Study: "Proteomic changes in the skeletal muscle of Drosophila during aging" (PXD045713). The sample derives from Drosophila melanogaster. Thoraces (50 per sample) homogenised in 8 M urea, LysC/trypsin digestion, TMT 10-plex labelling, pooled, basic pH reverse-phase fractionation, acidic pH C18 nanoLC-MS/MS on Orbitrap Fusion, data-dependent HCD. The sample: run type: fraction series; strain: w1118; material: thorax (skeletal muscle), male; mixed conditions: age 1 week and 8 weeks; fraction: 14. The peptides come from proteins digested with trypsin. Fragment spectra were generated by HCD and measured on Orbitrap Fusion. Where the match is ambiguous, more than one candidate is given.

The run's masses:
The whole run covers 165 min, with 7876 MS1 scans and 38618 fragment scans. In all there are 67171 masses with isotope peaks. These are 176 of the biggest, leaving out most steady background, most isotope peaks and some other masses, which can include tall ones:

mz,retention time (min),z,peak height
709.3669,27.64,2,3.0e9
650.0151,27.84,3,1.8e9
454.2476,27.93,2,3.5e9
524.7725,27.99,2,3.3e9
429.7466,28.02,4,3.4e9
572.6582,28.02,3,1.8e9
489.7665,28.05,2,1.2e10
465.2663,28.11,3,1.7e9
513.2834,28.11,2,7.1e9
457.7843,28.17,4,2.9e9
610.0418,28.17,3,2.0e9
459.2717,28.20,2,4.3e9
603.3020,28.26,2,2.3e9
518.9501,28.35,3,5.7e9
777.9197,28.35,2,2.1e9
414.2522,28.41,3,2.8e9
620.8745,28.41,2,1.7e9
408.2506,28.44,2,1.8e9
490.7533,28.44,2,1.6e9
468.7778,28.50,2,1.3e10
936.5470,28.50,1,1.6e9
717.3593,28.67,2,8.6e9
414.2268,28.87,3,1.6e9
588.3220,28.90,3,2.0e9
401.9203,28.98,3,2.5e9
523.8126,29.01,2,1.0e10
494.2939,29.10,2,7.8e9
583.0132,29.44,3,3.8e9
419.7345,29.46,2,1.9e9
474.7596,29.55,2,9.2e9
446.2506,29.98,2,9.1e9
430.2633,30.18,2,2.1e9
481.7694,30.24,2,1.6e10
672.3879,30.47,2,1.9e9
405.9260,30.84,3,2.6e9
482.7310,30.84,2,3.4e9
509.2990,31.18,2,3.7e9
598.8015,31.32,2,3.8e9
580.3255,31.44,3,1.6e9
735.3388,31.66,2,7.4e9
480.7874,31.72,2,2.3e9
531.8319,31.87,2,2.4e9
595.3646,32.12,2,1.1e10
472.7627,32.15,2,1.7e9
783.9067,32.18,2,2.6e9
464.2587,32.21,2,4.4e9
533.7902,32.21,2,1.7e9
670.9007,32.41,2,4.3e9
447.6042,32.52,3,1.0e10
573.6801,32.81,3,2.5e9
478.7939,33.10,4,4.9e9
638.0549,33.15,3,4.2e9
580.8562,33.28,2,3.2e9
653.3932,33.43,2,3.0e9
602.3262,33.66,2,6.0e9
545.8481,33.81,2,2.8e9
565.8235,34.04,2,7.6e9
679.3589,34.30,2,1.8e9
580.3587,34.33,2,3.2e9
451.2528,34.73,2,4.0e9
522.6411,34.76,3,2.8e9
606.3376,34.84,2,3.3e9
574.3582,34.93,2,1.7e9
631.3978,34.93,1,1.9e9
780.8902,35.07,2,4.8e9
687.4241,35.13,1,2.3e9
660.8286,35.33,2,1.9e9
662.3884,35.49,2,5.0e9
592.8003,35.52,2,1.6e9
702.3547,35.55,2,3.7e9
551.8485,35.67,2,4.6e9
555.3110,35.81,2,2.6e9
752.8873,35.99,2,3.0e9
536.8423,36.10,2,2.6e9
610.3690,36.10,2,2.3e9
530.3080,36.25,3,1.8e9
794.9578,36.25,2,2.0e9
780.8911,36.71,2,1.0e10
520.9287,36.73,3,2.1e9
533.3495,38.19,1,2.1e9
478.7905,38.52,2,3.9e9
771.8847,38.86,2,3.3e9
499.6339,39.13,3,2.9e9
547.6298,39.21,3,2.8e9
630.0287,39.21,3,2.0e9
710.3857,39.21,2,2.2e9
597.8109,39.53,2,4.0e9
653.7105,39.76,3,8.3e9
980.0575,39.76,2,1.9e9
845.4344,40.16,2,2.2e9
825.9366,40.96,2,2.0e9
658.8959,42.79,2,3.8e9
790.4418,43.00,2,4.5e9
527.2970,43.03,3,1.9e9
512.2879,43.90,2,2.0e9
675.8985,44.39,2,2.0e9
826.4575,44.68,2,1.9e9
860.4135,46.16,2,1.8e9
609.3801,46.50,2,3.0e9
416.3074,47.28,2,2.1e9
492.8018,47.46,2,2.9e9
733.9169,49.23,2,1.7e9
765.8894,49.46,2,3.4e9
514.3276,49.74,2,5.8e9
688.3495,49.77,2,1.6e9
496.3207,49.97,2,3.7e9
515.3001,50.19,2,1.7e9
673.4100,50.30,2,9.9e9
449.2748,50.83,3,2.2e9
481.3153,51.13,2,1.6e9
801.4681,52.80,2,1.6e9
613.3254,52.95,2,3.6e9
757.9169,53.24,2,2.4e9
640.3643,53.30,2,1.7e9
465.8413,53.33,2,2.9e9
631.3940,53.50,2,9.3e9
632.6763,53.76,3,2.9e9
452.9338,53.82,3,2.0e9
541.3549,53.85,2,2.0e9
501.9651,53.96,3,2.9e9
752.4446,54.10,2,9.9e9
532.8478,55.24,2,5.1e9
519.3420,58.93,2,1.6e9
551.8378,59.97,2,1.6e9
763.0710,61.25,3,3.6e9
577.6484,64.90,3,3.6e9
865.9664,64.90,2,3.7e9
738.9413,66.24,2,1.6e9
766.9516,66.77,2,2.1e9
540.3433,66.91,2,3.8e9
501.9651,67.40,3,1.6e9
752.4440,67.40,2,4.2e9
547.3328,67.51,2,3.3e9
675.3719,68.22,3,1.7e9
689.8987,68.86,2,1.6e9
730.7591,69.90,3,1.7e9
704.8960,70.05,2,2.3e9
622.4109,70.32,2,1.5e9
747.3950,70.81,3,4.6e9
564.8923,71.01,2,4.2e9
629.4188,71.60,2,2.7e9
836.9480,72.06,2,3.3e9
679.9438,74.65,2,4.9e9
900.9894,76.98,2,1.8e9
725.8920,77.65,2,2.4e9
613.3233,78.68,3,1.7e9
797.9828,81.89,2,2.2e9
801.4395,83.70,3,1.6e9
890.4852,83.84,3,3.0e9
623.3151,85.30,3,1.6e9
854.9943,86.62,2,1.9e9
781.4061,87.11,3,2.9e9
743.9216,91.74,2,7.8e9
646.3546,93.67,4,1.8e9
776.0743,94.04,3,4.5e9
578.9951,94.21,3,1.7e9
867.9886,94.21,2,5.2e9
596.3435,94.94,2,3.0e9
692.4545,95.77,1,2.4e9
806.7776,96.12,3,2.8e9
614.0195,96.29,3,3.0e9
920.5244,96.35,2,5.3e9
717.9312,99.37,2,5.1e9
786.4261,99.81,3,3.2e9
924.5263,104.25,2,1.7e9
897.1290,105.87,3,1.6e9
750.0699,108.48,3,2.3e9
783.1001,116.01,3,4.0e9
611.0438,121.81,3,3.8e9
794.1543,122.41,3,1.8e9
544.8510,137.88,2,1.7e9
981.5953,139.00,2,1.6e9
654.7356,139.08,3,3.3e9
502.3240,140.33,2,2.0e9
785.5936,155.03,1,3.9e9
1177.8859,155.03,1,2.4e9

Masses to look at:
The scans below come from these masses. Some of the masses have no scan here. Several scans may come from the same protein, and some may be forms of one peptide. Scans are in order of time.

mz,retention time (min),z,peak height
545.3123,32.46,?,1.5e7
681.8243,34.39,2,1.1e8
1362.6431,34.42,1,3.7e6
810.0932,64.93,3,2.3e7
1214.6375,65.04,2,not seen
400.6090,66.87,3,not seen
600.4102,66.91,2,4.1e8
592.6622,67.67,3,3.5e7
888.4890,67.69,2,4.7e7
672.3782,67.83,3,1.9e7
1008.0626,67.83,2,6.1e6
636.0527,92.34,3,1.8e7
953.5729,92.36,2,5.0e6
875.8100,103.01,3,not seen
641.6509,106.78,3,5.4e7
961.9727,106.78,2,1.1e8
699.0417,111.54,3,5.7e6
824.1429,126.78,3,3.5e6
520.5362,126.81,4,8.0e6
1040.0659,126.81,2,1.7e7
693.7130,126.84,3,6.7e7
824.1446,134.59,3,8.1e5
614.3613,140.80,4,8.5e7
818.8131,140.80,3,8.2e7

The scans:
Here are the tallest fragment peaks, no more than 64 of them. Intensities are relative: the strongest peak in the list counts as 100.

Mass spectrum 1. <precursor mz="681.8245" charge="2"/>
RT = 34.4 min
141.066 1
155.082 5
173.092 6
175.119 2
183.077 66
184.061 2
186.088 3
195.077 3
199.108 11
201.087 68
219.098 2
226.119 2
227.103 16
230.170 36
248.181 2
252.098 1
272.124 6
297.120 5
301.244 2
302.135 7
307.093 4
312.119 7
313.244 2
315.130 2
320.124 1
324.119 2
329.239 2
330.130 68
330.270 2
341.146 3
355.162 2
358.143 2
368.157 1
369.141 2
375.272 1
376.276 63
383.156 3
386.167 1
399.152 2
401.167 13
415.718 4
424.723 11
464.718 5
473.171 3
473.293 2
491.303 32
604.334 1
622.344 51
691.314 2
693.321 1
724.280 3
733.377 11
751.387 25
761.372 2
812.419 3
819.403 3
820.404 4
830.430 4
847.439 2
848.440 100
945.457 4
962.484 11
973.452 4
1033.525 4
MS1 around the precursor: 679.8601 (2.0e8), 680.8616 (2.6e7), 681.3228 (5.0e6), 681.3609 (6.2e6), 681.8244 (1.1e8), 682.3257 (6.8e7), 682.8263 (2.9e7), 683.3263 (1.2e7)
Sequence: (+42.01)-SAEANPEMDK(+229.16)
Confidence: near certain, 99%
Protein: Sulfhydryl oxidase (Alr, C0PVB3)
Peaks accounted for:
y1: 376.28
y2: 491.30
y3: 622.34
y4: 751.39
y5: 848.44
y5²⁺: 424.72
y6: 962.48
y7: 1033.53
b2: 201.09
b3: 330.13
b4: 401.17
y2-H2O: 473.29
y3-H2O: 604.33
y4-H2O: 733.38
y5-H2O: 830.43
y5-H2O²⁺: 415.72
y6-NH3: 945.46
b2-H2O: 183.08
b3-H2O: 312.12
b4-H2O: 383.16
b7-NH3: 724.28
a2: 173.09
a3: 302.14
int. AN: 186.09
int. PE-CO: 199.11
int. PE: 227.10
int. AEA: 272.12
int. EAN-H2O: 297.12
int. EAN: 315.13
int. NPE: 341.15
int. PEM: 358.14
int. AEAN: 386.17
int. PEMD: 473.17
cleaved tag: 230.17

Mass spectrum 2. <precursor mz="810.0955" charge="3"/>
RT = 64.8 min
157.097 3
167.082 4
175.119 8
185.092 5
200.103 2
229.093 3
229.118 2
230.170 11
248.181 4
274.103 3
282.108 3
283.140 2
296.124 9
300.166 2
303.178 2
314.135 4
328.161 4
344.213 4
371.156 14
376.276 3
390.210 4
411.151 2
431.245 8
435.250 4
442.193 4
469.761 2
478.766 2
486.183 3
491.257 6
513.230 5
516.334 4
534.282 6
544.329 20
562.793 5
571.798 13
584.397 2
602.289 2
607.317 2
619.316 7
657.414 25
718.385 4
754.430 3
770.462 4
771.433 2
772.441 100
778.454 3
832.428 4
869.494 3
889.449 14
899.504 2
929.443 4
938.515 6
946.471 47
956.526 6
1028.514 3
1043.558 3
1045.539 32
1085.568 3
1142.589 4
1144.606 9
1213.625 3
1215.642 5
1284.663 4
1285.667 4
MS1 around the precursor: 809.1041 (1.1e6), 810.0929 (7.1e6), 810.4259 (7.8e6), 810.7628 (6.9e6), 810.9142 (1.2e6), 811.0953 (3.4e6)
Sequence: (+229.16)-NSILDPSEGAAVVGGNVQTSQR
Confidence: near certain, 99%
Protein: RE08455p (CG4752, Q8MS45)
Peaks accounted for:
y1: 175.12
y2: 303.18
y3: 390.21
y4: 491.26
y5: 619.32
y6: 718.39
y7: 832.43
y8: 889.45
y9: 946.47
y10: 1045.54
y11: 1144.61
y12: 1215.64
b1: 344.21
b2: 431.25
b3: 544.33
b4: 657.41
b5: 772.44
b6: 869.49
b7: 956.53
b8: 1085.57
b9: 1142.59
b10: 1213.63
b11: 1284.66
y5-NH3: 602.29
y9-NH3: 929.44
y10-NH3: 1028.51
b5-H2O: 754.43
b7-H2O: 938.52
a3: 516.33
int. VG: 157.10
int. PS-H2O: 167.08
int. PS: 185.09
int. GAA: 200.10
int. GGN: 229.09
int. LD: 229.12
int. SEG: 274.10
int. PSE-H2O: 296.12
int. PSE: 314.14
int. VGGN: 328.16
int. PSEG: 371.16
int. PSEGA: 442.19
int. PSEGAA: 513.23
cleaved tag: 230.17
b11 iso1: 1285.67

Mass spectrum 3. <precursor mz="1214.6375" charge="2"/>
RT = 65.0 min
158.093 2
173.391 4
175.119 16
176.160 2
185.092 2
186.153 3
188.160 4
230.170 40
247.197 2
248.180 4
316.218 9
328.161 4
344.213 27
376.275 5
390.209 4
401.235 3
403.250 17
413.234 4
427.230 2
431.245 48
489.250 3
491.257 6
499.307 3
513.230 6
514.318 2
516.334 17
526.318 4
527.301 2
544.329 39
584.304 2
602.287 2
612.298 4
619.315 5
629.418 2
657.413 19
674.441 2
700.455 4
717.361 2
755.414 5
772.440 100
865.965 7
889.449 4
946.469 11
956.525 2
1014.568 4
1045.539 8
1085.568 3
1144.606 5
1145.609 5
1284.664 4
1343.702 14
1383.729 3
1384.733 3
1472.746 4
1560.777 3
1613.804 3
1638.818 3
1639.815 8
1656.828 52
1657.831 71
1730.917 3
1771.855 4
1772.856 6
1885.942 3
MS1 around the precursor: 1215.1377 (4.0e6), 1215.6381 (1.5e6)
Same neutral mass as scan 2, at another charge and at about the same time. Shared peaks include that scan's y1, y3, y4, y5, y8, y9, y10 and y11.
Sequence: (+229.16)-NSILDPSEGAAVVGGNVQTSQR
Confidence: near certain, 99%
Protein: RE08455p (CG4752, Q8MS45)
Peaks accounted for:
y1: 175.12
y3: 390.21
y4: 491.26
y5: 619.32
y8: 889.45
y9: 946.47
y10: 1045.54
y11: 1144.61
y14: 1343.70
y15: 1472.75
y17: 1656.83
y18: 1771.86
b1: 344.21
b2: 431.25
b3: 544.33
b4: 657.41
b5: 772.44
b7: 956.53
b8: 1085.57
b11: 1284.66
b12: 1383.73
y1-NH3: 158.09
y5-NH3: 602.29
y17-H2O: 1638.82
y17-NH3: 1639.82
b2-H2O: 413.23
b3-H2O: 526.32
b3-NH3: 527.30
b5-NH3: 755.41
a1: 316.22
a2: 403.25
a3: 516.33
a4: 629.42
int. PS: 185.09
int. VGGN: 328.16
int. PSEGAA: 513.23
cleaved tag: 230.17
y11 iso1: 1145.61
b12 iso1: 1384.73
y17 iso1: 1657.83
y18 iso1: 1772.86

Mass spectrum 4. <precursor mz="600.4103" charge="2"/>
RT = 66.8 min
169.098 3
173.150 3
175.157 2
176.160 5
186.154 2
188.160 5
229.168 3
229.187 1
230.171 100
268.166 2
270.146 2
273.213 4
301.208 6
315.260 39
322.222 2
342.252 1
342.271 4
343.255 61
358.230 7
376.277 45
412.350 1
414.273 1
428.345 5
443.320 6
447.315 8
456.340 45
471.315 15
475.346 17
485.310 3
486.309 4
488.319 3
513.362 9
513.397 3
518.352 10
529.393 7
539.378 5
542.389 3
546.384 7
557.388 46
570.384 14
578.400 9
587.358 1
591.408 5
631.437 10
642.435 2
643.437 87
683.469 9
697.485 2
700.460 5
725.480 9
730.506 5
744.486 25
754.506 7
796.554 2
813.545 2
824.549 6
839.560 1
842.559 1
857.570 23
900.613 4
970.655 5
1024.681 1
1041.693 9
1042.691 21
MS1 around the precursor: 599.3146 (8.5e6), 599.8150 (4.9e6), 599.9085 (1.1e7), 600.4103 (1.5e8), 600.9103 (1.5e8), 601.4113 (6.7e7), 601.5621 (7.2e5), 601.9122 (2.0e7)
Sequence: (+229.16)-ILTPAVK(+229.16)
Confidence: near certain, 99%
Protein: Phosphoenolpyruvate carboxykinase [GTP] (Pepck2, Q7JXB5)
Peaks accounted for:
y1: 376.28
y2: 475.35
y3: 546.38
y4: 643.44
y4²⁺: 322.22
y5: 744.49
y6: 857.57
b1: 343.26
b2: 456.34
b3: 557.39
b5: 725.48
b6: 824.55
y6-H2O: 839.56
b3-H2O: 539.38
a1: 315.26
a2: 428.35
a3: 529.39
a5: 697.49
a6: 796.55
p-H2O²⁺: 591.41
int. PA: 169.10
int. PAV: 268.17
int. TPA: 270.15
cleaved tag: 230.17

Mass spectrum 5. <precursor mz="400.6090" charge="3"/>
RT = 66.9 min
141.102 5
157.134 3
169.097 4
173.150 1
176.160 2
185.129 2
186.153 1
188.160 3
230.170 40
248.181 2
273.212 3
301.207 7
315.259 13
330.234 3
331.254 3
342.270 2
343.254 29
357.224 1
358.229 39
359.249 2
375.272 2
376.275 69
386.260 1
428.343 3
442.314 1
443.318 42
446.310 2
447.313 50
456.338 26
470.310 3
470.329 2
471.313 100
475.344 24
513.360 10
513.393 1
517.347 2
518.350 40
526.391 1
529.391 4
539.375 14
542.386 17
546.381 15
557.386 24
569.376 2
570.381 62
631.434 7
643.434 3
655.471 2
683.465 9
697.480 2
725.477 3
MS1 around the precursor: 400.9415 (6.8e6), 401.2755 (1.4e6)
Same neutral mass as scan 4, at another charge and at about the same time. Recurring here: scan 4's b1, b2, b3, b5, y1, y2, y3 and y4.
Sequence: (+229.16)-ILTPAVK(+229.16)
Confidence: near certain, 99%
Protein: Phosphoenolpyruvate carboxykinase [GTP] (Pepck2, Q7JXB5)
Peaks accounted for:
y1: 376.28
y2: 475.34
y3: 546.38
y4: 643.43
b1: 343.25
b2: 456.34
b3: 557.39
b5: 725.48
y1-NH3: 359.25
b3-H2O: 539.38
a1: 315.26
a2: 428.34
a3: 529.39
a5: 697.48
cleaved tag: 230.17

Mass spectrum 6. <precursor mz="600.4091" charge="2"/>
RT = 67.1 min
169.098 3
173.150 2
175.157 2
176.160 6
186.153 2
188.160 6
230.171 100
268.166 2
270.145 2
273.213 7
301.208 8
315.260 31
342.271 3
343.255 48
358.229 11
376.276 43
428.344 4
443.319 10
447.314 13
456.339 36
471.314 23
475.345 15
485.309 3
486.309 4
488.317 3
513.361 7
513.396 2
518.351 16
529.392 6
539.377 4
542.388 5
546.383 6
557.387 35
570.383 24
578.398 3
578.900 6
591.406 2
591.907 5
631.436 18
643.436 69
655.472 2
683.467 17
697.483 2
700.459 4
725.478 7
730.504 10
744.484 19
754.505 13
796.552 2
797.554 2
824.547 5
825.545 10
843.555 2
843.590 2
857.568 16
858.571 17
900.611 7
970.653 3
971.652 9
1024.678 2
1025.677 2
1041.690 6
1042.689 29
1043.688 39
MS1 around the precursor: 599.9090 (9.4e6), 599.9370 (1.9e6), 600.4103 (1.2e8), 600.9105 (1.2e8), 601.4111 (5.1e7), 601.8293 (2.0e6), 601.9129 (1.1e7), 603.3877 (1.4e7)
Same neutral mass as scan 5, at another charge and at about the same time. The peaks in common include scan 5's b1, b2, b3, b5, y1, y2, y3 and y4.
Sequence: (+229.16)-ILTPAVK(+229.16)
Confidence: near certain, 99%
Protein: Phosphoenolpyruvate carboxykinase [GTP] (Pepck2, Q7JXB5)
Peaks accounted for:
y1: 376.28
y2: 475.35
y3: 546.38
y4: 643.44
y5: 744.48
y6: 857.57
b1: 343.26
b2: 456.34
b3: 557.39
b5: 725.48
b6: 824.55
b3-H2O: 539.38
a1: 315.26
a2: 428.34
a3: 529.39
a5: 697.48
a6: 796.55
p-H2O²⁺: 591.41
int. PA: 169.10
int. PAV: 268.17
int. TPA: 270.15
cleaved tag: 230.17
y6 iso1: 858.57

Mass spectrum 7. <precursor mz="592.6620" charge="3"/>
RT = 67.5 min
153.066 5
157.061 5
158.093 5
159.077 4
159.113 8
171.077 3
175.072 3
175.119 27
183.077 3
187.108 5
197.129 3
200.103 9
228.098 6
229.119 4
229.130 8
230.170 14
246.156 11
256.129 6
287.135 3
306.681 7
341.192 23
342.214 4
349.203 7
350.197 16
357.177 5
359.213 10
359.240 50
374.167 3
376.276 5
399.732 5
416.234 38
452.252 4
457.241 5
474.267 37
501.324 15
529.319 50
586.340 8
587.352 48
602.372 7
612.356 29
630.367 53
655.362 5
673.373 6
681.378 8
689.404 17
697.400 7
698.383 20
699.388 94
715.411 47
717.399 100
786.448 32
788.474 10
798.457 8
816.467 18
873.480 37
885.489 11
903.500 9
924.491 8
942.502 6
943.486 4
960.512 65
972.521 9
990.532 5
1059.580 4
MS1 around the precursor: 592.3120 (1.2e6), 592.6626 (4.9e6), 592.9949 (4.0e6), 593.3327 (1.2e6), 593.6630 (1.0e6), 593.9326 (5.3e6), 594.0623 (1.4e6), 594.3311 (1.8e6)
Sequence: (+229.16)-EGLTSVSSAQLDLAR
Confidence: near certain, 99%
Protein: Eukaryotic translation initiation factor 3 subunit M (eIF3m, Q7JVI3)
Peaks accounted for:
y1: 175.12
y2: 246.16
y3: 359.24
y4: 474.27
y5: 587.35
y6: 715.41
y7: 786.45
y8: 873.48
y9: 960.51
y10: 1059.58
b1: 359.21
b2: 416.23
b3: 529.32
b4: 630.37
b5: 717.40
b6: 816.47
b7: 903.50
b8: 990.53
y1-NH3: 158.09
y2-NH3: 229.13
y3-NH3: 342.21
y4-NH3: 457.24
y6-H2O: 697.40
y6-NH3: 698.38
y6-H2O²⁺: 349.20
y9-H2O: 942.50
y9-NH3: 943.49
b4-H2O: 612.36
b5-H2O: 699.39
b6-H2O: 798.46
b7-H2O: 885.49
b8-H2O: 972.52
a3: 501.32
a4: 602.37
a5: 689.40
a6: 788.47
int. SS-H2O: 157.06
int. SA: 159.08
int. SV-CO: 159.11
int. SS: 175.07
int. SV: 187.11
int. AQ: 200.10
int. LD: 229.12
int. SAQ: 287.14
int. QLD: 357.18
int. SSAQ: 374.17
cleaved tag: 230.17

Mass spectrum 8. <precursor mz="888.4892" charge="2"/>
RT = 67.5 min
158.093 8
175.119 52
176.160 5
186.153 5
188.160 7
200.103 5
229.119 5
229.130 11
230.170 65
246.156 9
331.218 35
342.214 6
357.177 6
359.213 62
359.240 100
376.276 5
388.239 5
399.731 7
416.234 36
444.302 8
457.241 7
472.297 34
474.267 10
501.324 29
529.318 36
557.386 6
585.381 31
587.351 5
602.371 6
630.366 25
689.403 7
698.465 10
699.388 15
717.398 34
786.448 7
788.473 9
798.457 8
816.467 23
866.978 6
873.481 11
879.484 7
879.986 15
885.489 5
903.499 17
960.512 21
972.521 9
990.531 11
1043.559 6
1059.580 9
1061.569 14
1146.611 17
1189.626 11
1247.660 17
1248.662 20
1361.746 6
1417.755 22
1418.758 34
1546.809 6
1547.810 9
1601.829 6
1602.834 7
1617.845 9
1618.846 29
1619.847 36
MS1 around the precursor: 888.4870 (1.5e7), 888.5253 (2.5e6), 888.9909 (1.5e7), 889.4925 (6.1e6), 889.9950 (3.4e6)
Same neutral mass as scan 7, in a different charge state and at about the same time. The peaks in common include that scan's y2, y3, y4, y5, y7, y8, y9 and y10.
Sequence: (+229.16)-EGLTSVSSAQLDLAR
Confidence: near certain, 99%
Protein: Eukaryotic translation initiation factor 3 subunit M (eIF3m, Q7JVI3)
Peaks accounted for:
y1: 175.12
y2: 246.16
y3: 359.24
y4: 474.27
y5: 587.35
y7: 786.45
y8: 873.48
y9: 960.51
y10: 1059.58
y11: 1146.61
y12: 1247.66
b1: 359.21
b2: 416.23
b3: 529.32
b4: 630.37
b5: 717.40
b6: 816.47
b7: 903.50
b8: 990.53
b9: 1061.57
b10: 1189.63
y1-NH3: 158.09
y2-NH3: 229.13
y3-NH3: 342.21
y4-NH3: 457.24
b5-H2O: 699.39
b6-H2O: 798.46
b7-H2O: 885.49
b8-H2O: 972.52
b9-H2O: 1043.56
a1: 331.22
a2: 388.24
a3: 501.32
a4: 602.37
a5: 689.40
a6: 788.47
p-H2O²⁺: 879.48
int. AQ: 200.10
int. LD: 229.12
int. QLD: 357.18
cleaved tag: 230.17
p-H2O²⁺ iso1: 879.99
y12 iso1: 1248.66

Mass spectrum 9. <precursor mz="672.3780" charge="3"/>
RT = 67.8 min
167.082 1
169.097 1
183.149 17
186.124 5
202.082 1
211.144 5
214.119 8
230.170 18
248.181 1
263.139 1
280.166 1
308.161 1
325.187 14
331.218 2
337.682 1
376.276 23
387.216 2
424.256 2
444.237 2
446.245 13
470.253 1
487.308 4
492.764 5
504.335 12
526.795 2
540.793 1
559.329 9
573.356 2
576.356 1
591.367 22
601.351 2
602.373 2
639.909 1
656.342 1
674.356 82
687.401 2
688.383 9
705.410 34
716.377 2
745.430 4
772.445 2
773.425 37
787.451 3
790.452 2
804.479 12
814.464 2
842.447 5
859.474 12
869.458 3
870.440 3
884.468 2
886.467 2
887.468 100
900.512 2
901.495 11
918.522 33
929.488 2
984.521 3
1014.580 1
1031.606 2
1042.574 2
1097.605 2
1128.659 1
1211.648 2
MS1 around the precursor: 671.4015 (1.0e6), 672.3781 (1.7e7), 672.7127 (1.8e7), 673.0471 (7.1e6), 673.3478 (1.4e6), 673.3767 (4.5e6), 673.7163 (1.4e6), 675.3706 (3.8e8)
Sequence: (+229.16)-TDLDVNPINVNSQK(+229.16)
Confidence: near certain, 99%
Protein: Sulfhydryl oxidase (Alr, C0PVB3)
Peaks accounted for:
y1: 376.28
y2: 504.34
y3: 591.37
y4: 705.41
y5: 804.48
y6: 918.52
y7: 1031.61
y8: 1128.66
b1: 331.22
b2: 446.25
b3: 559.33
b4: 674.36
b5: 773.43
b6: 887.47
b7: 984.52
b8: 1097.61
b9: 1211.65
y2-NH3: 487.31
y3-H2O: 573.36
y4-H2O: 687.40
y4-NH3: 688.38
y5-NH3: 787.45
y6-H2O: 900.51
y6-NH3: 901.50
y7-NH3: 1014.58
b4-H2O: 656.34
b6-H2O: 869.46
b6-NH3: 870.44
a5: 745.43
a6: 859.47
int. PI-CO: 183.15
int. VN-CO: 186.12
int. NS: 202.08
int. PI: 211.14
int. VN: 214.12
int. NPI: 325.19
int. VNPI: 424.26
cleaved tag: 230.17

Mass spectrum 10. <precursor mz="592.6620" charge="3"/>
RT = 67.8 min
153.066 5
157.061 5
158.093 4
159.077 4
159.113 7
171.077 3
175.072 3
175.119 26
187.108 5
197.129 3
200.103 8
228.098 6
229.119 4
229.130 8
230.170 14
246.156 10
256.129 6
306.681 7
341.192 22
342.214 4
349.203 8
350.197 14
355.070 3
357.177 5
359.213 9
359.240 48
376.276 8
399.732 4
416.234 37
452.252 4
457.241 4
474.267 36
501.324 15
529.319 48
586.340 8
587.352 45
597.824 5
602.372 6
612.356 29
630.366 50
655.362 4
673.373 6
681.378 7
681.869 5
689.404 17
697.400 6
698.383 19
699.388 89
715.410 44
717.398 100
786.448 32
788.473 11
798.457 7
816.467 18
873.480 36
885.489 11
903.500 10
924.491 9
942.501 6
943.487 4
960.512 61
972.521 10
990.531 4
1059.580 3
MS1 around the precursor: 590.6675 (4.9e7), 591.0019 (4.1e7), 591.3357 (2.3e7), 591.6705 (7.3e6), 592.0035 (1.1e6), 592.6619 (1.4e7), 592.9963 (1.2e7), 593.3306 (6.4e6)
Same precursor as scan 7 and at about the same time. The peaks in common include scan 7's y3, y4, y5, y6, y7, y8, y9 and y10.
Sequence: (+229.16)-EGLTSVSSAQLDLAR
Confidence: near certain, 99%
Protein: Eukaryotic translation initiation factor 3 subunit M (eIF3m, Q7JVI3)
Peaks accounted for:
y1: 175.12
y2: 246.16
y3: 359.24
y4: 474.27
y5: 587.35
y6: 715.41
y7: 786.45
y8: 873.48
y9: 960.51
y10: 1059.58
b1: 359.21
b2: 416.23
b3: 529.32
b4: 630.37
b5: 717.40
b6: 816.47
b7: 903.50
b8: 990.53
y1-NH3: 158.09
y2-NH3: 229.13
y3-NH3: 342.21
y4-NH3: 457.24
y6-H2O: 697.40
y6-NH3: 698.38
y6-H2O²⁺: 349.20
y9-H2O: 942.50
y9-NH3: 943.49
b4-H2O: 612.36
b5-H2O: 699.39
b6-H2O: 798.46
b7-H2O: 885.49
b8-H2O: 972.52
a3: 501.32
a4: 602.37
a5: 689.40
a6: 788.47
int. SS-H2O: 157.06
int. SA: 159.08
int. SV-CO: 159.11
int. SS: 175.07
int. SV: 187.11
int. AQ: 200.10
int. LD: 229.12
int. QLD: 357.18
cleaved tag: 230.17

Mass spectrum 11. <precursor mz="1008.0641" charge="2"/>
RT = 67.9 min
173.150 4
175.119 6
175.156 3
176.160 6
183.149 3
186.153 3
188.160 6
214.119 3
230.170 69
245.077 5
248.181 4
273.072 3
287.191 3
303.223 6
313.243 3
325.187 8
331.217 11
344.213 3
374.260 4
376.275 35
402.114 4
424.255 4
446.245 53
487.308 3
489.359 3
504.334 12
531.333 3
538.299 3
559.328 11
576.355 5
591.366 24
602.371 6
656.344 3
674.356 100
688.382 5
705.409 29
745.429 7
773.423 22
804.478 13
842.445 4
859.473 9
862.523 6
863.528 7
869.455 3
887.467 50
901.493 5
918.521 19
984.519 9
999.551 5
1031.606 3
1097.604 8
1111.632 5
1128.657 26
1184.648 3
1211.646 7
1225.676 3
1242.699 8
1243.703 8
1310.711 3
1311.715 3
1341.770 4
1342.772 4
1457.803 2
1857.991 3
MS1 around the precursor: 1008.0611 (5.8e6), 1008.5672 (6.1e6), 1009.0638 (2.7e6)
Same neutral mass as scan 9, in a different charge state and at about the same time. The peaks in common include scan 9's y1, y2, y3, y4, y5, y6, y7 and y8.
Sequence: (+229.16)-TDLDVNPINVNSQK(+229.16)
Confidence: near certain, 99%
Protein: Sulfhydryl oxidase (Alr, C0PVB3)
Peaks accounted for:
y1: 376.28
y2: 504.33
y3: 591.37
y4: 705.41
y5: 804.48
y6: 918.52
y7: 1031.61
y8: 1128.66
y9: 1242.70
y10: 1341.77
b1: 331.22
b2: 446.25
b3: 559.33
b4: 674.36
b5: 773.42
b6: 887.47
b7: 984.52
b8: 1097.60
b9: 1211.65
b10: 1310.71
y2-NH3: 487.31
y4-NH3: 688.38
y6-NH3: 901.49
y8-NH3: 1111.63
y9-NH3: 1225.68
b4-H2O: 656.34
b6-H2O: 869.46
a1: 303.22
a3: 531.33
a5: 745.43
a6: 859.47
p-NH3²⁺: 999.55
int. VN: 214.12
int. NPI: 325.19
int. VNPI: 424.26
int. PINVN: 538.30
cleaved tag: 230.17
y9 iso1: 1243.70
b10 iso1: 1311.72
y10 iso1: 1342.77

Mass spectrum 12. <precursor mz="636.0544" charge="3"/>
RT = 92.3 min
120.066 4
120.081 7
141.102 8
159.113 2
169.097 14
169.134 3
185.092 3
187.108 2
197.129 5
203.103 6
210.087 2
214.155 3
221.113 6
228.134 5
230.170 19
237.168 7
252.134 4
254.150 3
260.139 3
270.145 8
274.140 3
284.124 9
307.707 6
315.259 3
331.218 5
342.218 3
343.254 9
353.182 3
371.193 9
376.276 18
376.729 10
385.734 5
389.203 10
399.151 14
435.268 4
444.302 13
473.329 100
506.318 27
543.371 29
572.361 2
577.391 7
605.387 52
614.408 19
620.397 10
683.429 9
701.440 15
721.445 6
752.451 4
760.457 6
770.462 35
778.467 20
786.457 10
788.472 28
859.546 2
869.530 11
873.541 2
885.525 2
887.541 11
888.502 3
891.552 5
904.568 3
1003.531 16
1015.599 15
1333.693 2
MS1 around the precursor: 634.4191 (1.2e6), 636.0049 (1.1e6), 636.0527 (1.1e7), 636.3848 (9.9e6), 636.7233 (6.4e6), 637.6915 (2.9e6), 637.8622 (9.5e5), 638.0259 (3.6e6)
Sequence: (+229.16)-TLVASSVQIGTFPK(+229.16)
Confidence: near certain, 99%
Protein: Uncharacterized protein, isoform B (Dmel\CG18324, A1Z9M0)
Peaks accounted for:
y1: 376.28
y2: 473.33
y2²⁺: 237.17
y3: 620.40
y4: 721.45
y5: 778.47
y6: 891.55
b1: 331.22
b2: 444.30
b3: 543.37
b4: 614.41
b5: 701.44
b6: 788.47
b7: 887.54
b8: 1015.60
y5-H2O: 760.46
y6-H2O: 873.54
b5-H2O: 683.43
b6-H2O: 770.46
b7-H2O: 869.53
a7: 859.55
int. SV-CO: 159.11
int. SV-H2O: 169.10
int. SV: 187.11
int. VQ: 228.13
int. SSV: 274.14
Imm-F: 120.08
cleaved tag: 230.17

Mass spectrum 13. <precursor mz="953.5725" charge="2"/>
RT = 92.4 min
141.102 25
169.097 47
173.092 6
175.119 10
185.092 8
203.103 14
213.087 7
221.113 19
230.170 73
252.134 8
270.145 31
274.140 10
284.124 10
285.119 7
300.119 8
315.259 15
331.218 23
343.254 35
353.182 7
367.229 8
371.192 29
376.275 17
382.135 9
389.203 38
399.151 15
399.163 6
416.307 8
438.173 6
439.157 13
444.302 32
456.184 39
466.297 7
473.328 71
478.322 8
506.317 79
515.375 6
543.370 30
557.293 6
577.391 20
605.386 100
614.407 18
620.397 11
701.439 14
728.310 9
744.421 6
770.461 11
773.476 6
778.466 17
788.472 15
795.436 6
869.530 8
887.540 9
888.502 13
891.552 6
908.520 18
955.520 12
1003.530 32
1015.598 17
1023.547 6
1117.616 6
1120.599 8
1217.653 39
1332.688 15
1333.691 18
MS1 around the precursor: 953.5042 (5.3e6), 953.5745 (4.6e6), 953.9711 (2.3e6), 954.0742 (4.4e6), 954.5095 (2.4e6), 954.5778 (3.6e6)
The same neutral mass as scan 12, in a different charge state and at about the same time. The peaks in common include scan 12's b6, b7, b8, y1, y2, y3, y5 and y6.
Sequence: (+229.16)-TLVASSVQIGTFPK(+229.16)
Confidence: near certain, 99%
Protein: Uncharacterized protein, isoform B (Dmel\CG18324, A1Z9M0)
Peaks accounted for:
y1: 376.28
y2: 473.33
y3: 620.40
y5: 778.47
y6: 891.55
b1: 331.22
b2: 444.30
b3: 543.37
b4: 614.41
b5: 701.44
b6: 788.47
b7: 887.54
b8: 1015.60
b6-H2O: 770.46
b7-H2O: 869.53
a2: 416.31
a3: 515.38
int. SSV: 274.14
cleaved tag: 230.17

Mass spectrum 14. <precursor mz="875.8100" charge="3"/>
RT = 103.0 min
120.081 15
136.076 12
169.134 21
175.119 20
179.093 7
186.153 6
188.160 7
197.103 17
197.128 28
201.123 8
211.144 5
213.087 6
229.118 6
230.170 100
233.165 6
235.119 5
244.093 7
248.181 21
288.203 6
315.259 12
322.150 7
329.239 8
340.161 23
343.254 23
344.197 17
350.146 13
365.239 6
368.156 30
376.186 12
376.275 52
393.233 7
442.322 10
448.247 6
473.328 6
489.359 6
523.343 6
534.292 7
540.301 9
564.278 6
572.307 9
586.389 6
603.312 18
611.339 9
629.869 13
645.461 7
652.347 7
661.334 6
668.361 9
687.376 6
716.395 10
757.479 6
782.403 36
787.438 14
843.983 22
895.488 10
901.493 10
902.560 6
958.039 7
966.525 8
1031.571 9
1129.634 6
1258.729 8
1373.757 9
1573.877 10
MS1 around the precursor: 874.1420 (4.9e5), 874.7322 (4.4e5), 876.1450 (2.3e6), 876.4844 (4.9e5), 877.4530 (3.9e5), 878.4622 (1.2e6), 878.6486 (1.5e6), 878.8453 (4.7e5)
Sequence: (+42.01)-TSHPVFIDLSLDEQVQELRK(+229.16)
Confidence: near certain, 98%
Protein: Eukaryotic translation initiation factor 3 subunit M (eIF3m, Q7JVI3)
Peaks accounted for:
y1: 376.28
y3: 645.46
y5: 902.56
y8: 1258.73
y8²⁺: 629.87
y9: 1373.76
y9²⁺: 687.38
y11: 1573.88
y11²⁺: 787.44
y12²⁺: 843.98
y13²⁺: 901.49
y14²⁺: 958.04
y15²⁺: 1031.57
y17²⁺: 1129.63
b3: 368.16
b5: 564.28
y4-NH3: 757.48
b2-H2O: 213.09
b3-H2O: 350.15
a3: 340.16
int. SHP: 322.15
int. PVF: 344.20
int. FID: 376.19
int. PVFID: 572.31
Imm-F: 120.08
cleaved tag: 230.17

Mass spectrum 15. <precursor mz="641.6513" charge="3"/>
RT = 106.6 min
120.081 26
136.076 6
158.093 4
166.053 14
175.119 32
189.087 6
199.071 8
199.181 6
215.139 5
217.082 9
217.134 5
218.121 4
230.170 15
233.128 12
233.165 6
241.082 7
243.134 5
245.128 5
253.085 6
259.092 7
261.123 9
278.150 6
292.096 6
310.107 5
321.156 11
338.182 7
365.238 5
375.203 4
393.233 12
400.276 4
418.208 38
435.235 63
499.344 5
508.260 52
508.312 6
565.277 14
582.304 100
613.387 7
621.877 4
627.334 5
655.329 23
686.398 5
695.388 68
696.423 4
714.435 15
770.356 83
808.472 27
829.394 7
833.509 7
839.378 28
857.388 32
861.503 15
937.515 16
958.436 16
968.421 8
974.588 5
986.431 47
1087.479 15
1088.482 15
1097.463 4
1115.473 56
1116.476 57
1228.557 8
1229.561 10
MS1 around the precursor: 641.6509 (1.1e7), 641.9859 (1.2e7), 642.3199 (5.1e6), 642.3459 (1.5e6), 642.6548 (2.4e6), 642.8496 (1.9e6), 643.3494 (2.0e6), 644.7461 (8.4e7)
Sequence: (+229.16)-YDFDSEELIFPYR
Confidence: near certain, 99%
Protein: Carboxylic ester hydrolase (alpha-Est7, Q9VIB5)
Peaks accounted for:
y1: 175.12
y2: 338.18
y3: 435.24
y3²⁺: 218.12
y4: 582.30
y5: 695.39
y6: 808.47
y7: 937.52
b1: 393.23
b2: 508.26
b3: 655.33
b4: 770.36
b5: 857.39
b6: 986.43
b7: 1115.47
b8: 1228.56
y1-NH3: 158.09
y2-NH3: 321.16
y3-NH3: 418.21
y4-NH3: 565.28
b5-H2O: 839.38
b6-H2O: 968.42
b7-H2O: 1097.46
a1: 365.24
a3: 627.33
a5: 829.39
a6: 958.44
a7: 1087.48
int. SE-CO: 189.09
int. SE-H2O: 199.07
int. EL-CO: 215.14
int. SE: 217.08
int. FP-CO: 217.13
int. PY-CO: 233.13
int. EE-H2O: 241.08
int. EL: 243.13
int. FP: 245.13
int. EE: 259.09
int. PY: 261.12
Imm-F: 120.08
Imm-Y: 136.08
cleaved tag: 230.17
a7 iso1: 1088.48
b7 iso1: 1116.48
b8 iso1: 1229.56

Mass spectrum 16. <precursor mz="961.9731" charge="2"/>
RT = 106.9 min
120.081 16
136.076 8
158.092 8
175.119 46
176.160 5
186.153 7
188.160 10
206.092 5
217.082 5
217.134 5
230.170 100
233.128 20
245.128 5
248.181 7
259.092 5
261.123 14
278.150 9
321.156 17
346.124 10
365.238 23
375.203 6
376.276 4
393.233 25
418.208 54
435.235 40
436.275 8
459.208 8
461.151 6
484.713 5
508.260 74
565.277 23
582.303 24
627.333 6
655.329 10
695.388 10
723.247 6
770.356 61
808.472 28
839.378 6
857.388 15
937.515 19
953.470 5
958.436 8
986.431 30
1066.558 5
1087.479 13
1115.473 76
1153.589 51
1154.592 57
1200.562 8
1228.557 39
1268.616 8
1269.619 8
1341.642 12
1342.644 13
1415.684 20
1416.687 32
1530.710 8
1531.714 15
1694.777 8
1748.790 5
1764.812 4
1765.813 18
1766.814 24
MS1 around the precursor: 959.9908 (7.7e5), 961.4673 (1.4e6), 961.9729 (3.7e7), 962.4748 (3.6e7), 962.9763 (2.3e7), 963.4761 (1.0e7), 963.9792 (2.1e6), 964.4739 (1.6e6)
The same neutral mass as scan 15, at another charge and at about the same time. Recurring here: that scan's b7, b8, y1, y3, y4, y5, y6 and y7.
Sequence: (+229.16)-YDFDSEELIFPYR
Confidence: near certain, 99%
Protein: Carboxylic ester hydrolase (alpha-Est7, Q9VIB5)
Peaks accounted for:
y1: 175.12
y3: 435.24
y4: 582.30
y5: 695.39
y6: 808.47
y7: 937.52
y8: 1066.56
y9: 1153.59
y10: 1268.62
y11: 1415.68
y12: 1530.71
b1: 393.23
b2: 508.26
b3: 655.33
b4: 770.36
b5: 857.39
b6: 986.43
b7: 1115.47
b8: 1228.56
b9: 1341.64
y1-NH3: 158.09
y2-NH3: 321.16
y3-NH3: 418.21
y4-NH3: 565.28
b5-H2O: 839.38
a1: 365.24
a3: 627.33
a6: 958.44
a7: 1087.48
a8: 1200.56
int. SE: 217.08
int. FP-CO: 217.13
int. PY-CO: 233.13
int. FP: 245.13
int. EE: 259.09
int. PY: 261.12
int. SEE: 346.12
int. SEEL: 459.21
int. DSEE: 461.15
Imm-F: 120.08
Imm-Y: 136.08
cleaved tag: 230.17
y9 iso1: 1154.59
y10 iso1: 1269.62
b9 iso1: 1342.64
y11 iso1: 1416.69
y12 iso1: 1531.71

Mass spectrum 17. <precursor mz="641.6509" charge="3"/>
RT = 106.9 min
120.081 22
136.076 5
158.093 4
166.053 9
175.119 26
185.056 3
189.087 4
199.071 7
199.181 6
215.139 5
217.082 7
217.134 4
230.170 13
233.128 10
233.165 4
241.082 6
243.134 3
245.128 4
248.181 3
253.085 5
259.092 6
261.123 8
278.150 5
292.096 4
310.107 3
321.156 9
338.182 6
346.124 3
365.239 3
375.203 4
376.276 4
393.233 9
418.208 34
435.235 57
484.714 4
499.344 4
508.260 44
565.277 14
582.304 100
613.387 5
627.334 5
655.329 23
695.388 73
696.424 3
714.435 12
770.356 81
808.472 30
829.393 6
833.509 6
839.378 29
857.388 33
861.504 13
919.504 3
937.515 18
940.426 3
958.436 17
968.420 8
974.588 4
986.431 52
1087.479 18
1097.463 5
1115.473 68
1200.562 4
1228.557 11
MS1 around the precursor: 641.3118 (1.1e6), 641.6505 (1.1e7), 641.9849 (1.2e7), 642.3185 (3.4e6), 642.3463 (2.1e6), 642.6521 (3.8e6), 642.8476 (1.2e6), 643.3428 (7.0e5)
The same neutral mass as scan 16, at another charge and at about the same time. Recurring here: that scan's b7, b8, y1, y3, y4, y5, y6 and y7.
Sequence: (+229.16)-YDFDSEELIFPYR
Confidence: near certain, 99%
Protein: Carboxylic ester hydrolase (alpha-Est7, Q9VIB5)
Peaks accounted for:
y1: 175.12
y2: 338.18
y3: 435.24
y4: 582.30
y5: 695.39
y6: 808.47
y7: 937.52
b1: 393.23
b2: 508.26
b3: 655.33
b4: 770.36
b5: 857.39
b6: 986.43
b7: 1115.47
b8: 1228.56
y1-NH3: 158.09
y2-NH3: 321.16
y3-NH3: 418.21
y4-NH3: 565.28
y7-H2O: 919.50
b5-H2O: 839.38
b6-H2O: 968.42
b7-H2O: 1097.46
a1: 365.24
a3: 627.33
a5: 829.39
a6: 958.44
a7: 1087.48
a8: 1200.56
int. SE-CO: 189.09
int. SE-H2O: 199.07
int. EL-CO: 215.14
int. SE: 217.08
int. FP-CO: 217.13
int. PY-CO: 233.13
int. EE-H2O: 241.08
int. EL: 243.13
int. FP: 245.13
int. EE: 259.09
int. PY: 261.12
int. SEE: 346.12
Imm-F: 120.08
Imm-Y: 136.08
cleaved tag: 230.17

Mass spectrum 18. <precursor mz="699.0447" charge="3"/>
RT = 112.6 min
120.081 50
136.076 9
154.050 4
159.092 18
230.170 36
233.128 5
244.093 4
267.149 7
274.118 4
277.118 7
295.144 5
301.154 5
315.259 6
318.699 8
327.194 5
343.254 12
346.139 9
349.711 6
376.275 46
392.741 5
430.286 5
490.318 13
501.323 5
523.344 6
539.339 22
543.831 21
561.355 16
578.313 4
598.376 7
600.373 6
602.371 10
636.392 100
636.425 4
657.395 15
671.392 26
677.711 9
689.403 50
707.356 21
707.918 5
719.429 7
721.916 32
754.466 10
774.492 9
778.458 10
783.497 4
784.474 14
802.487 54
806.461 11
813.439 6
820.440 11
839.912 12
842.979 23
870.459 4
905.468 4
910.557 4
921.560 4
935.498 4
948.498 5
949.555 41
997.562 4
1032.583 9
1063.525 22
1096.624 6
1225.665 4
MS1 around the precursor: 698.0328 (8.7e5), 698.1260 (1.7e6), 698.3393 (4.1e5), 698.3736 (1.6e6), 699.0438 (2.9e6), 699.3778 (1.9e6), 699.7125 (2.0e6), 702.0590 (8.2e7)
Sequence: (+229.16)-ISATSIFFESM(+15.99)PYK(+229.16)
Confidence: near certain, 99%
Protein: Serine hydroxymethyltransferase (Shmt, Q9W457)
Peaks accounted for:
y1: 376.28
y2: 539.34
y3: 636.39
y3²⁺: 318.70
y5: 870.46
b1: 343.25
b2: 430.29
b3: 501.32
b4: 602.37
b5: 689.40
b6: 802.49
b7: 949.56
b8: 1096.62
b9: 1225.67
y4-CH4SO: 719.43
y5-CH4SO: 806.46
y6-CH4SO: 935.50
b5-H2O: 671.39
b6-H2O: 784.47
a1: 315.26
a6: 774.49
a7: 921.56
p-CH4SO³⁺: 677.71
int. FF-CO: 267.15
int. FE: 277.12
int. FF: 295.14
Imm-F: 120.08
Imm-Y: 136.08
cleaved tag: 230.17

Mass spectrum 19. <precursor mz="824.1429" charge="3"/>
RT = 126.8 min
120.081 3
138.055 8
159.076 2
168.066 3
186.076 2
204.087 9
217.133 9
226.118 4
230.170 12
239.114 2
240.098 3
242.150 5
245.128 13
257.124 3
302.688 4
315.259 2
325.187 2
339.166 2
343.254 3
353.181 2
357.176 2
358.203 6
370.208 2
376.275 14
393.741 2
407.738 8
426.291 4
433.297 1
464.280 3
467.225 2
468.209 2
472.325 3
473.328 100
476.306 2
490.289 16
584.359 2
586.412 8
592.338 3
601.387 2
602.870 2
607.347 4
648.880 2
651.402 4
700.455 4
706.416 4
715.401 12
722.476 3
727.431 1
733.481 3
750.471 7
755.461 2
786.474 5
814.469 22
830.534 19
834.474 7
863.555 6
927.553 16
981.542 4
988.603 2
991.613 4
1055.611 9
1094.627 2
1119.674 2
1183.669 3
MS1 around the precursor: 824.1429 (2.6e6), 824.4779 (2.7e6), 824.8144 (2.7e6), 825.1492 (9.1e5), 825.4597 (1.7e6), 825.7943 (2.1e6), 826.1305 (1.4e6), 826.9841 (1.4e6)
Sequence: (+229.16)-LM(+15.99)PQVLQQLDAGTPFIPK(+229.16)
Confidence: near certain, 99%
Protein: Carboxylic ester hydrolase (alpha-Est7, Q9VIB5)
Peaks accounted for:
y1: 376.28
y2: 473.33
y3: 586.41
y4: 733.48
y5: 830.53
y7: 988.60
b1: 343.25
b2: 490.29
b4: 715.40
b5: 814.47
b6: 927.55
b7: 1055.61
b8: 1183.67
b2-CH4SO: 426.29
b4-CH4SO: 651.40
b5-CH4SO: 750.47
b6-CH4SO: 863.56
b7-CH4SO: 991.61
b8-CH4SO: 1119.67
a1: 315.26
a5: 786.47
int. GT: 159.08
int. PF-CO: 217.13
int. PQ: 226.12
int. LQ: 242.15
int. PF: 245.13
int. QQ: 257.12
int. PQV: 325.19
int. QLD: 357.18
int. LQQ: 370.21
Imm-F: 120.08
cleaved tag: 230.17

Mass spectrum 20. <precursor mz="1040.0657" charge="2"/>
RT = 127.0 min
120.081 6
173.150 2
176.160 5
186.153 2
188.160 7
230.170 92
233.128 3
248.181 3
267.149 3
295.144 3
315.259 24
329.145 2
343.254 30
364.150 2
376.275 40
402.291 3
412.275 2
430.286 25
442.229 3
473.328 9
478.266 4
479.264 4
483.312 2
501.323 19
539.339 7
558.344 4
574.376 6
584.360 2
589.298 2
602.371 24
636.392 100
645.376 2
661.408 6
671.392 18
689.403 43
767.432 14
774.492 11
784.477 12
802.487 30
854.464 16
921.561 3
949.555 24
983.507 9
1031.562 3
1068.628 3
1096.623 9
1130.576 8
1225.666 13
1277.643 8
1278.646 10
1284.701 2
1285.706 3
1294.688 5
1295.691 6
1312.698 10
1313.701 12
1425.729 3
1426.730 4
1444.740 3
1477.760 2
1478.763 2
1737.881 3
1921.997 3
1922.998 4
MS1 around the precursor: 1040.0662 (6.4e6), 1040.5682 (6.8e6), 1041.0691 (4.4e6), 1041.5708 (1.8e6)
Relative to scan 18, this peptide measures about 16.00 Da lighter. Recurring here: scan 18's b5, b6, b7, b8, b9, y1, y2 and y3. Shifted by that mass: scan 18's y5 to 854.46.
Sequence: (+229.16)-ISATSIFFESMPYK(+229.16)
Confidence: near certain, 99%
Protein: Serine hydroxymethyltransferase (Shmt, Q9W457)
Peaks accounted for:
y1: 376.28
y2: 539.34
y3: 636.39
y4: 767.43
y5: 854.46
y6: 983.51
y7: 1130.58
y8: 1277.64
y10: 1477.76
b1: 343.25
b2: 430.29
b3: 501.32
b4: 602.37
b5: 689.40
b6: 802.49
b7: 949.56
b8: 1096.62
b9: 1225.67
b10: 1312.70
b2-H2O: 412.28
b3-H2O: 483.31
b4-H2O: 584.36
b5-H2O: 671.39
b6-H2O: 784.48
b10-H2O: 1294.69
b11-H2O: 1425.73
a1: 315.26
a2: 402.29
a3: 473.33
a4: 574.38
a5: 661.41
a6: 774.49
a7: 921.56
a8: 1068.63
a10: 1284.70
int. FF-CO: 267.15
int. FF: 295.14
int. FES: 364.15
Imm-F: 120.08
cleaved tag: 230.17
y8 iso1: 1278.65
a10 iso1: 1285.71
b10-H2O iso1: 1295.69
b10 iso1: 1313.70
b11-H2O iso1: 1426.73
y10 iso1: 1478.76

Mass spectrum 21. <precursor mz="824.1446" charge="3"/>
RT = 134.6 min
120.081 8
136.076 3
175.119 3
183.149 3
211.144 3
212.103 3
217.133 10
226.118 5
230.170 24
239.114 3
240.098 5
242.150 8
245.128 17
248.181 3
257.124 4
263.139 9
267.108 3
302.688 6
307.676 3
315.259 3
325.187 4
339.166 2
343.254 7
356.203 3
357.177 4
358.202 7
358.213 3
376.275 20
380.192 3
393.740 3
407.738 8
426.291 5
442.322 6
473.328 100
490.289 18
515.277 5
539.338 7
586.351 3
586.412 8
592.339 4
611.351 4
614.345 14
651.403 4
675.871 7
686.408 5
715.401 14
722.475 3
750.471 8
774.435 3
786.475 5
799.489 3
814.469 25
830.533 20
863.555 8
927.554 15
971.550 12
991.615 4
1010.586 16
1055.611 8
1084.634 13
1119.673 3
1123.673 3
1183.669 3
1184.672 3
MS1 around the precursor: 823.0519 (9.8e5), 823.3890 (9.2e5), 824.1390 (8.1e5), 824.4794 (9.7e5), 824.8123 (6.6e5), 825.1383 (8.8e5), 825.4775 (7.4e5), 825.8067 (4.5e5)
Same precursor as scan 19, but 8 min later. The peaks in common include scan 19's b5, b6, b7, b8, y1, y2, y3 and y5.
Sequence: (+229.16)-LM(+15.99)PQVLQQLDAGTPFIPK(+229.16)
Confidence: near certain, 99%
Protein: Carboxylic ester hydrolase (alpha-Est7, Q9VIB5)
Peaks accounted for:
y1: 376.28
y2: 473.33
y3: 586.41
y5: 830.53
b1: 343.25
b2: 490.29
b4: 715.40
b5: 814.47
b6: 927.55
b7: 1055.61
b8: 1183.67
b2-CH4SO: 426.29
b4-CH4SO: 651.40
b5-CH4SO: 750.47
b6-CH4SO: 863.56
b7-CH4SO: 991.62
b8-CH4SO: 1119.67
a1: 315.26
a5: 786.48
int. IP-CO: 183.15
int. IP: 211.14
int. PF-CO: 217.13
int. PQ: 226.12
int. LQ: 242.15
int. PF: 245.13
int. QQ: 257.12
int. PQV: 325.19
int. QLD: 357.18
int. PFI: 358.21
Imm-F: 120.08
cleaved tag: 230.17
b8 iso1: 1184.67

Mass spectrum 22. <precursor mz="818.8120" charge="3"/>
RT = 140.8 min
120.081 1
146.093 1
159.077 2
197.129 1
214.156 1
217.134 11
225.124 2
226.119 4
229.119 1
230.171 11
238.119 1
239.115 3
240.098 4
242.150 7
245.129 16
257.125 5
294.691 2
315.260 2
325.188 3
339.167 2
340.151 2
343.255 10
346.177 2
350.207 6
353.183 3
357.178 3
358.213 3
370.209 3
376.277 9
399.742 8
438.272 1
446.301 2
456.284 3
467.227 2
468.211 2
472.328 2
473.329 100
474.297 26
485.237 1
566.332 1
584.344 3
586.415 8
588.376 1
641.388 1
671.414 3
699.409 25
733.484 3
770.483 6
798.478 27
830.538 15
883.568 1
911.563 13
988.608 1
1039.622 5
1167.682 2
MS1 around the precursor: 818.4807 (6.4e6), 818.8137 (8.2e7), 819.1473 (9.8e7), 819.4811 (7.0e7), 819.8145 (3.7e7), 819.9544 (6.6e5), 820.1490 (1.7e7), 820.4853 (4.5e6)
Compared with scan 19, the neutral mass is about 15.99 Da lighter. Shared peaks include that scan's b1, y1, y2, y3, y4, y5 and y7. Shifted by that mass: scan 19's b2 to 474.30, b4 to 699.41, b5 to 798.48, b6 to 911.56, b7 to 1039.62.
Sequence: (+229.16)-LMPQVLQQLDAGTPFIPK(+229.16)
Confidence: near certain, 99%
Protein: Carboxylic ester hydrolase (alpha-Est7, Q9VIB5)
Peaks accounted for:
y1: 376.28
y2: 473.33
y3: 586.42
y4: 733.48
y5: 830.54
y7: 988.61
b1: 343.26
b2: 474.30
b4: 699.41
b5: 798.48
b6: 911.56
b7: 1039.62
b8: 1167.68
b2-H2O: 456.28
a1: 315.26
a2: 446.30
a4: 671.41
a5: 770.48
a6: 883.57
int. GT: 159.08
int. LQ-CO: 214.16
int. PF-CO: 217.13
int. PQ: 226.12
int. LD: 229.12
int. LQ: 242.15
int. PF: 245.13
int. QQ: 257.13
int. PQV: 325.19
int. TPF: 346.18
int. QLD: 357.18
int. PFI: 358.21
int. LQQ: 370.21
int. PQVL: 438.27
int. QQLD: 485.24
int. PQVLQ: 566.33
Imm-F: 120.08
cleaved tag: 230.17

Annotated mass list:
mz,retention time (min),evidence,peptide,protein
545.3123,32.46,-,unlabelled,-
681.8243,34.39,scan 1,(+42.01)-SAEANPEMDK(+229.16),Alr
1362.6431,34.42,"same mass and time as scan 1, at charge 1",(+42.01)-SAEANPEMDK(+229.16),Alr
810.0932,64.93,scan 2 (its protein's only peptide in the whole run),(+229.16)-NSILDPSEGAAVVGGNVQTSQR,RE08455p (Q8MS45) (rests on one peptide)
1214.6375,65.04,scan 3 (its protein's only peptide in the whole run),(+229.16)-NSILDPSEGAAVVGGNVQTSQR,RE08455p (Q8MS45) (rests on one peptide)
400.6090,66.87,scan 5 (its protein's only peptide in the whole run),(+229.16)-ILTPAVK(+229.16),Pepck2 (rests on one peptide)
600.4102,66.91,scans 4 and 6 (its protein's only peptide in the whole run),(+229.16)-ILTPAVK(+229.16),Pepck2 (rests on one peptide)
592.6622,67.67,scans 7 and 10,(+229.16)-EGLTSVSSAQLDLAR,eIF3m
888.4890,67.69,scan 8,(+229.16)-EGLTSVSSAQLDLAR,eIF3m
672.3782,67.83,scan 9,(+229.16)-TDLDVNPINVNSQK(+229.16),Alr
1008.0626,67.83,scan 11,(+229.16)-TDLDVNPINVNSQK(+229.16),Alr
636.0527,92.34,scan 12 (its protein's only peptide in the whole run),(+229.16)-TLVASSVQIGTFPK(+229.16),"Uncharacterized protein, isoform B (A1Z9M0) (rests on one peptide)"
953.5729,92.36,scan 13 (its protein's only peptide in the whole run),(+229.16)-TLVASSVQIGTFPK(+229.16),"Uncharacterized protein, isoform B (A1Z9M0) (rests on one peptide)"
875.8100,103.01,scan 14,(+42.01)-TSHPVFIDLSLDEQVQELRK(+229.16),eIF3m
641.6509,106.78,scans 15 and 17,(+229.16)-YDFDSEELIFPYR,alpha-Est7
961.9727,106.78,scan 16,(+229.16)-YDFDSEELIFPYR,alpha-Est7
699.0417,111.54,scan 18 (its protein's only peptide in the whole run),(+229.16)-ISATSIFFESM(+15.99)PYK(+229.16),Shmt (rests on one peptide)
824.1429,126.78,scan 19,(+229.16)-LM(+15.99)PQVLQQLDAGTPFIPK(+229.16),alpha-Est7
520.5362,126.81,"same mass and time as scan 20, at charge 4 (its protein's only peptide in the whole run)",(+229.16)-ISATSIFFESMPYK(+229.16),Shmt (rests on one peptide)
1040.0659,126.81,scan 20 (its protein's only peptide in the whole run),(+229.16)-ISATSIFFESMPYK(+229.16),Shmt (rests on one peptide)
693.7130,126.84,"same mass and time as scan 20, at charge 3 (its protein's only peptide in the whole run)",(+229.16)-ISATSIFFESMPYK(+229.16),Shmt (rests on one peptide)
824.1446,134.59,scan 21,(+229.16)-LM(+15.99)PQVLQQLDAGTPFIPK(+229.16),alpha-Est7
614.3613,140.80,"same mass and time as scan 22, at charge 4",(+229.16)-LMPQVLQQLDAGTPFIPK(+229.16),alpha-Est7
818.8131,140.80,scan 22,(+229.16)-LMPQVLQQLDAGTPFIPK(+229.16),alpha-Est7

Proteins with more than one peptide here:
- Scans 1, 9 and 11: 2 peptides of Sulfhydryl oxidase (Alr, C0PVB3). These scans cover residues 75-84 and 212-225 of its 266 residues.
- Scans 7, 8, 10 and 14: 2 peptides of Eukaryotic translation initiation factor 3 subunit M (eIF3m, Q7JVI3). These scans cover residues 2-21 and 367-381 of its 387 residues.
- Scans 15, 16, 17, 19, 21 and 22: 2 peptides of Carboxylic ester hydrolase (alpha-Est7, Q9VIB5). These scans cover residues 362-379 and 447-459 of its 572 residues.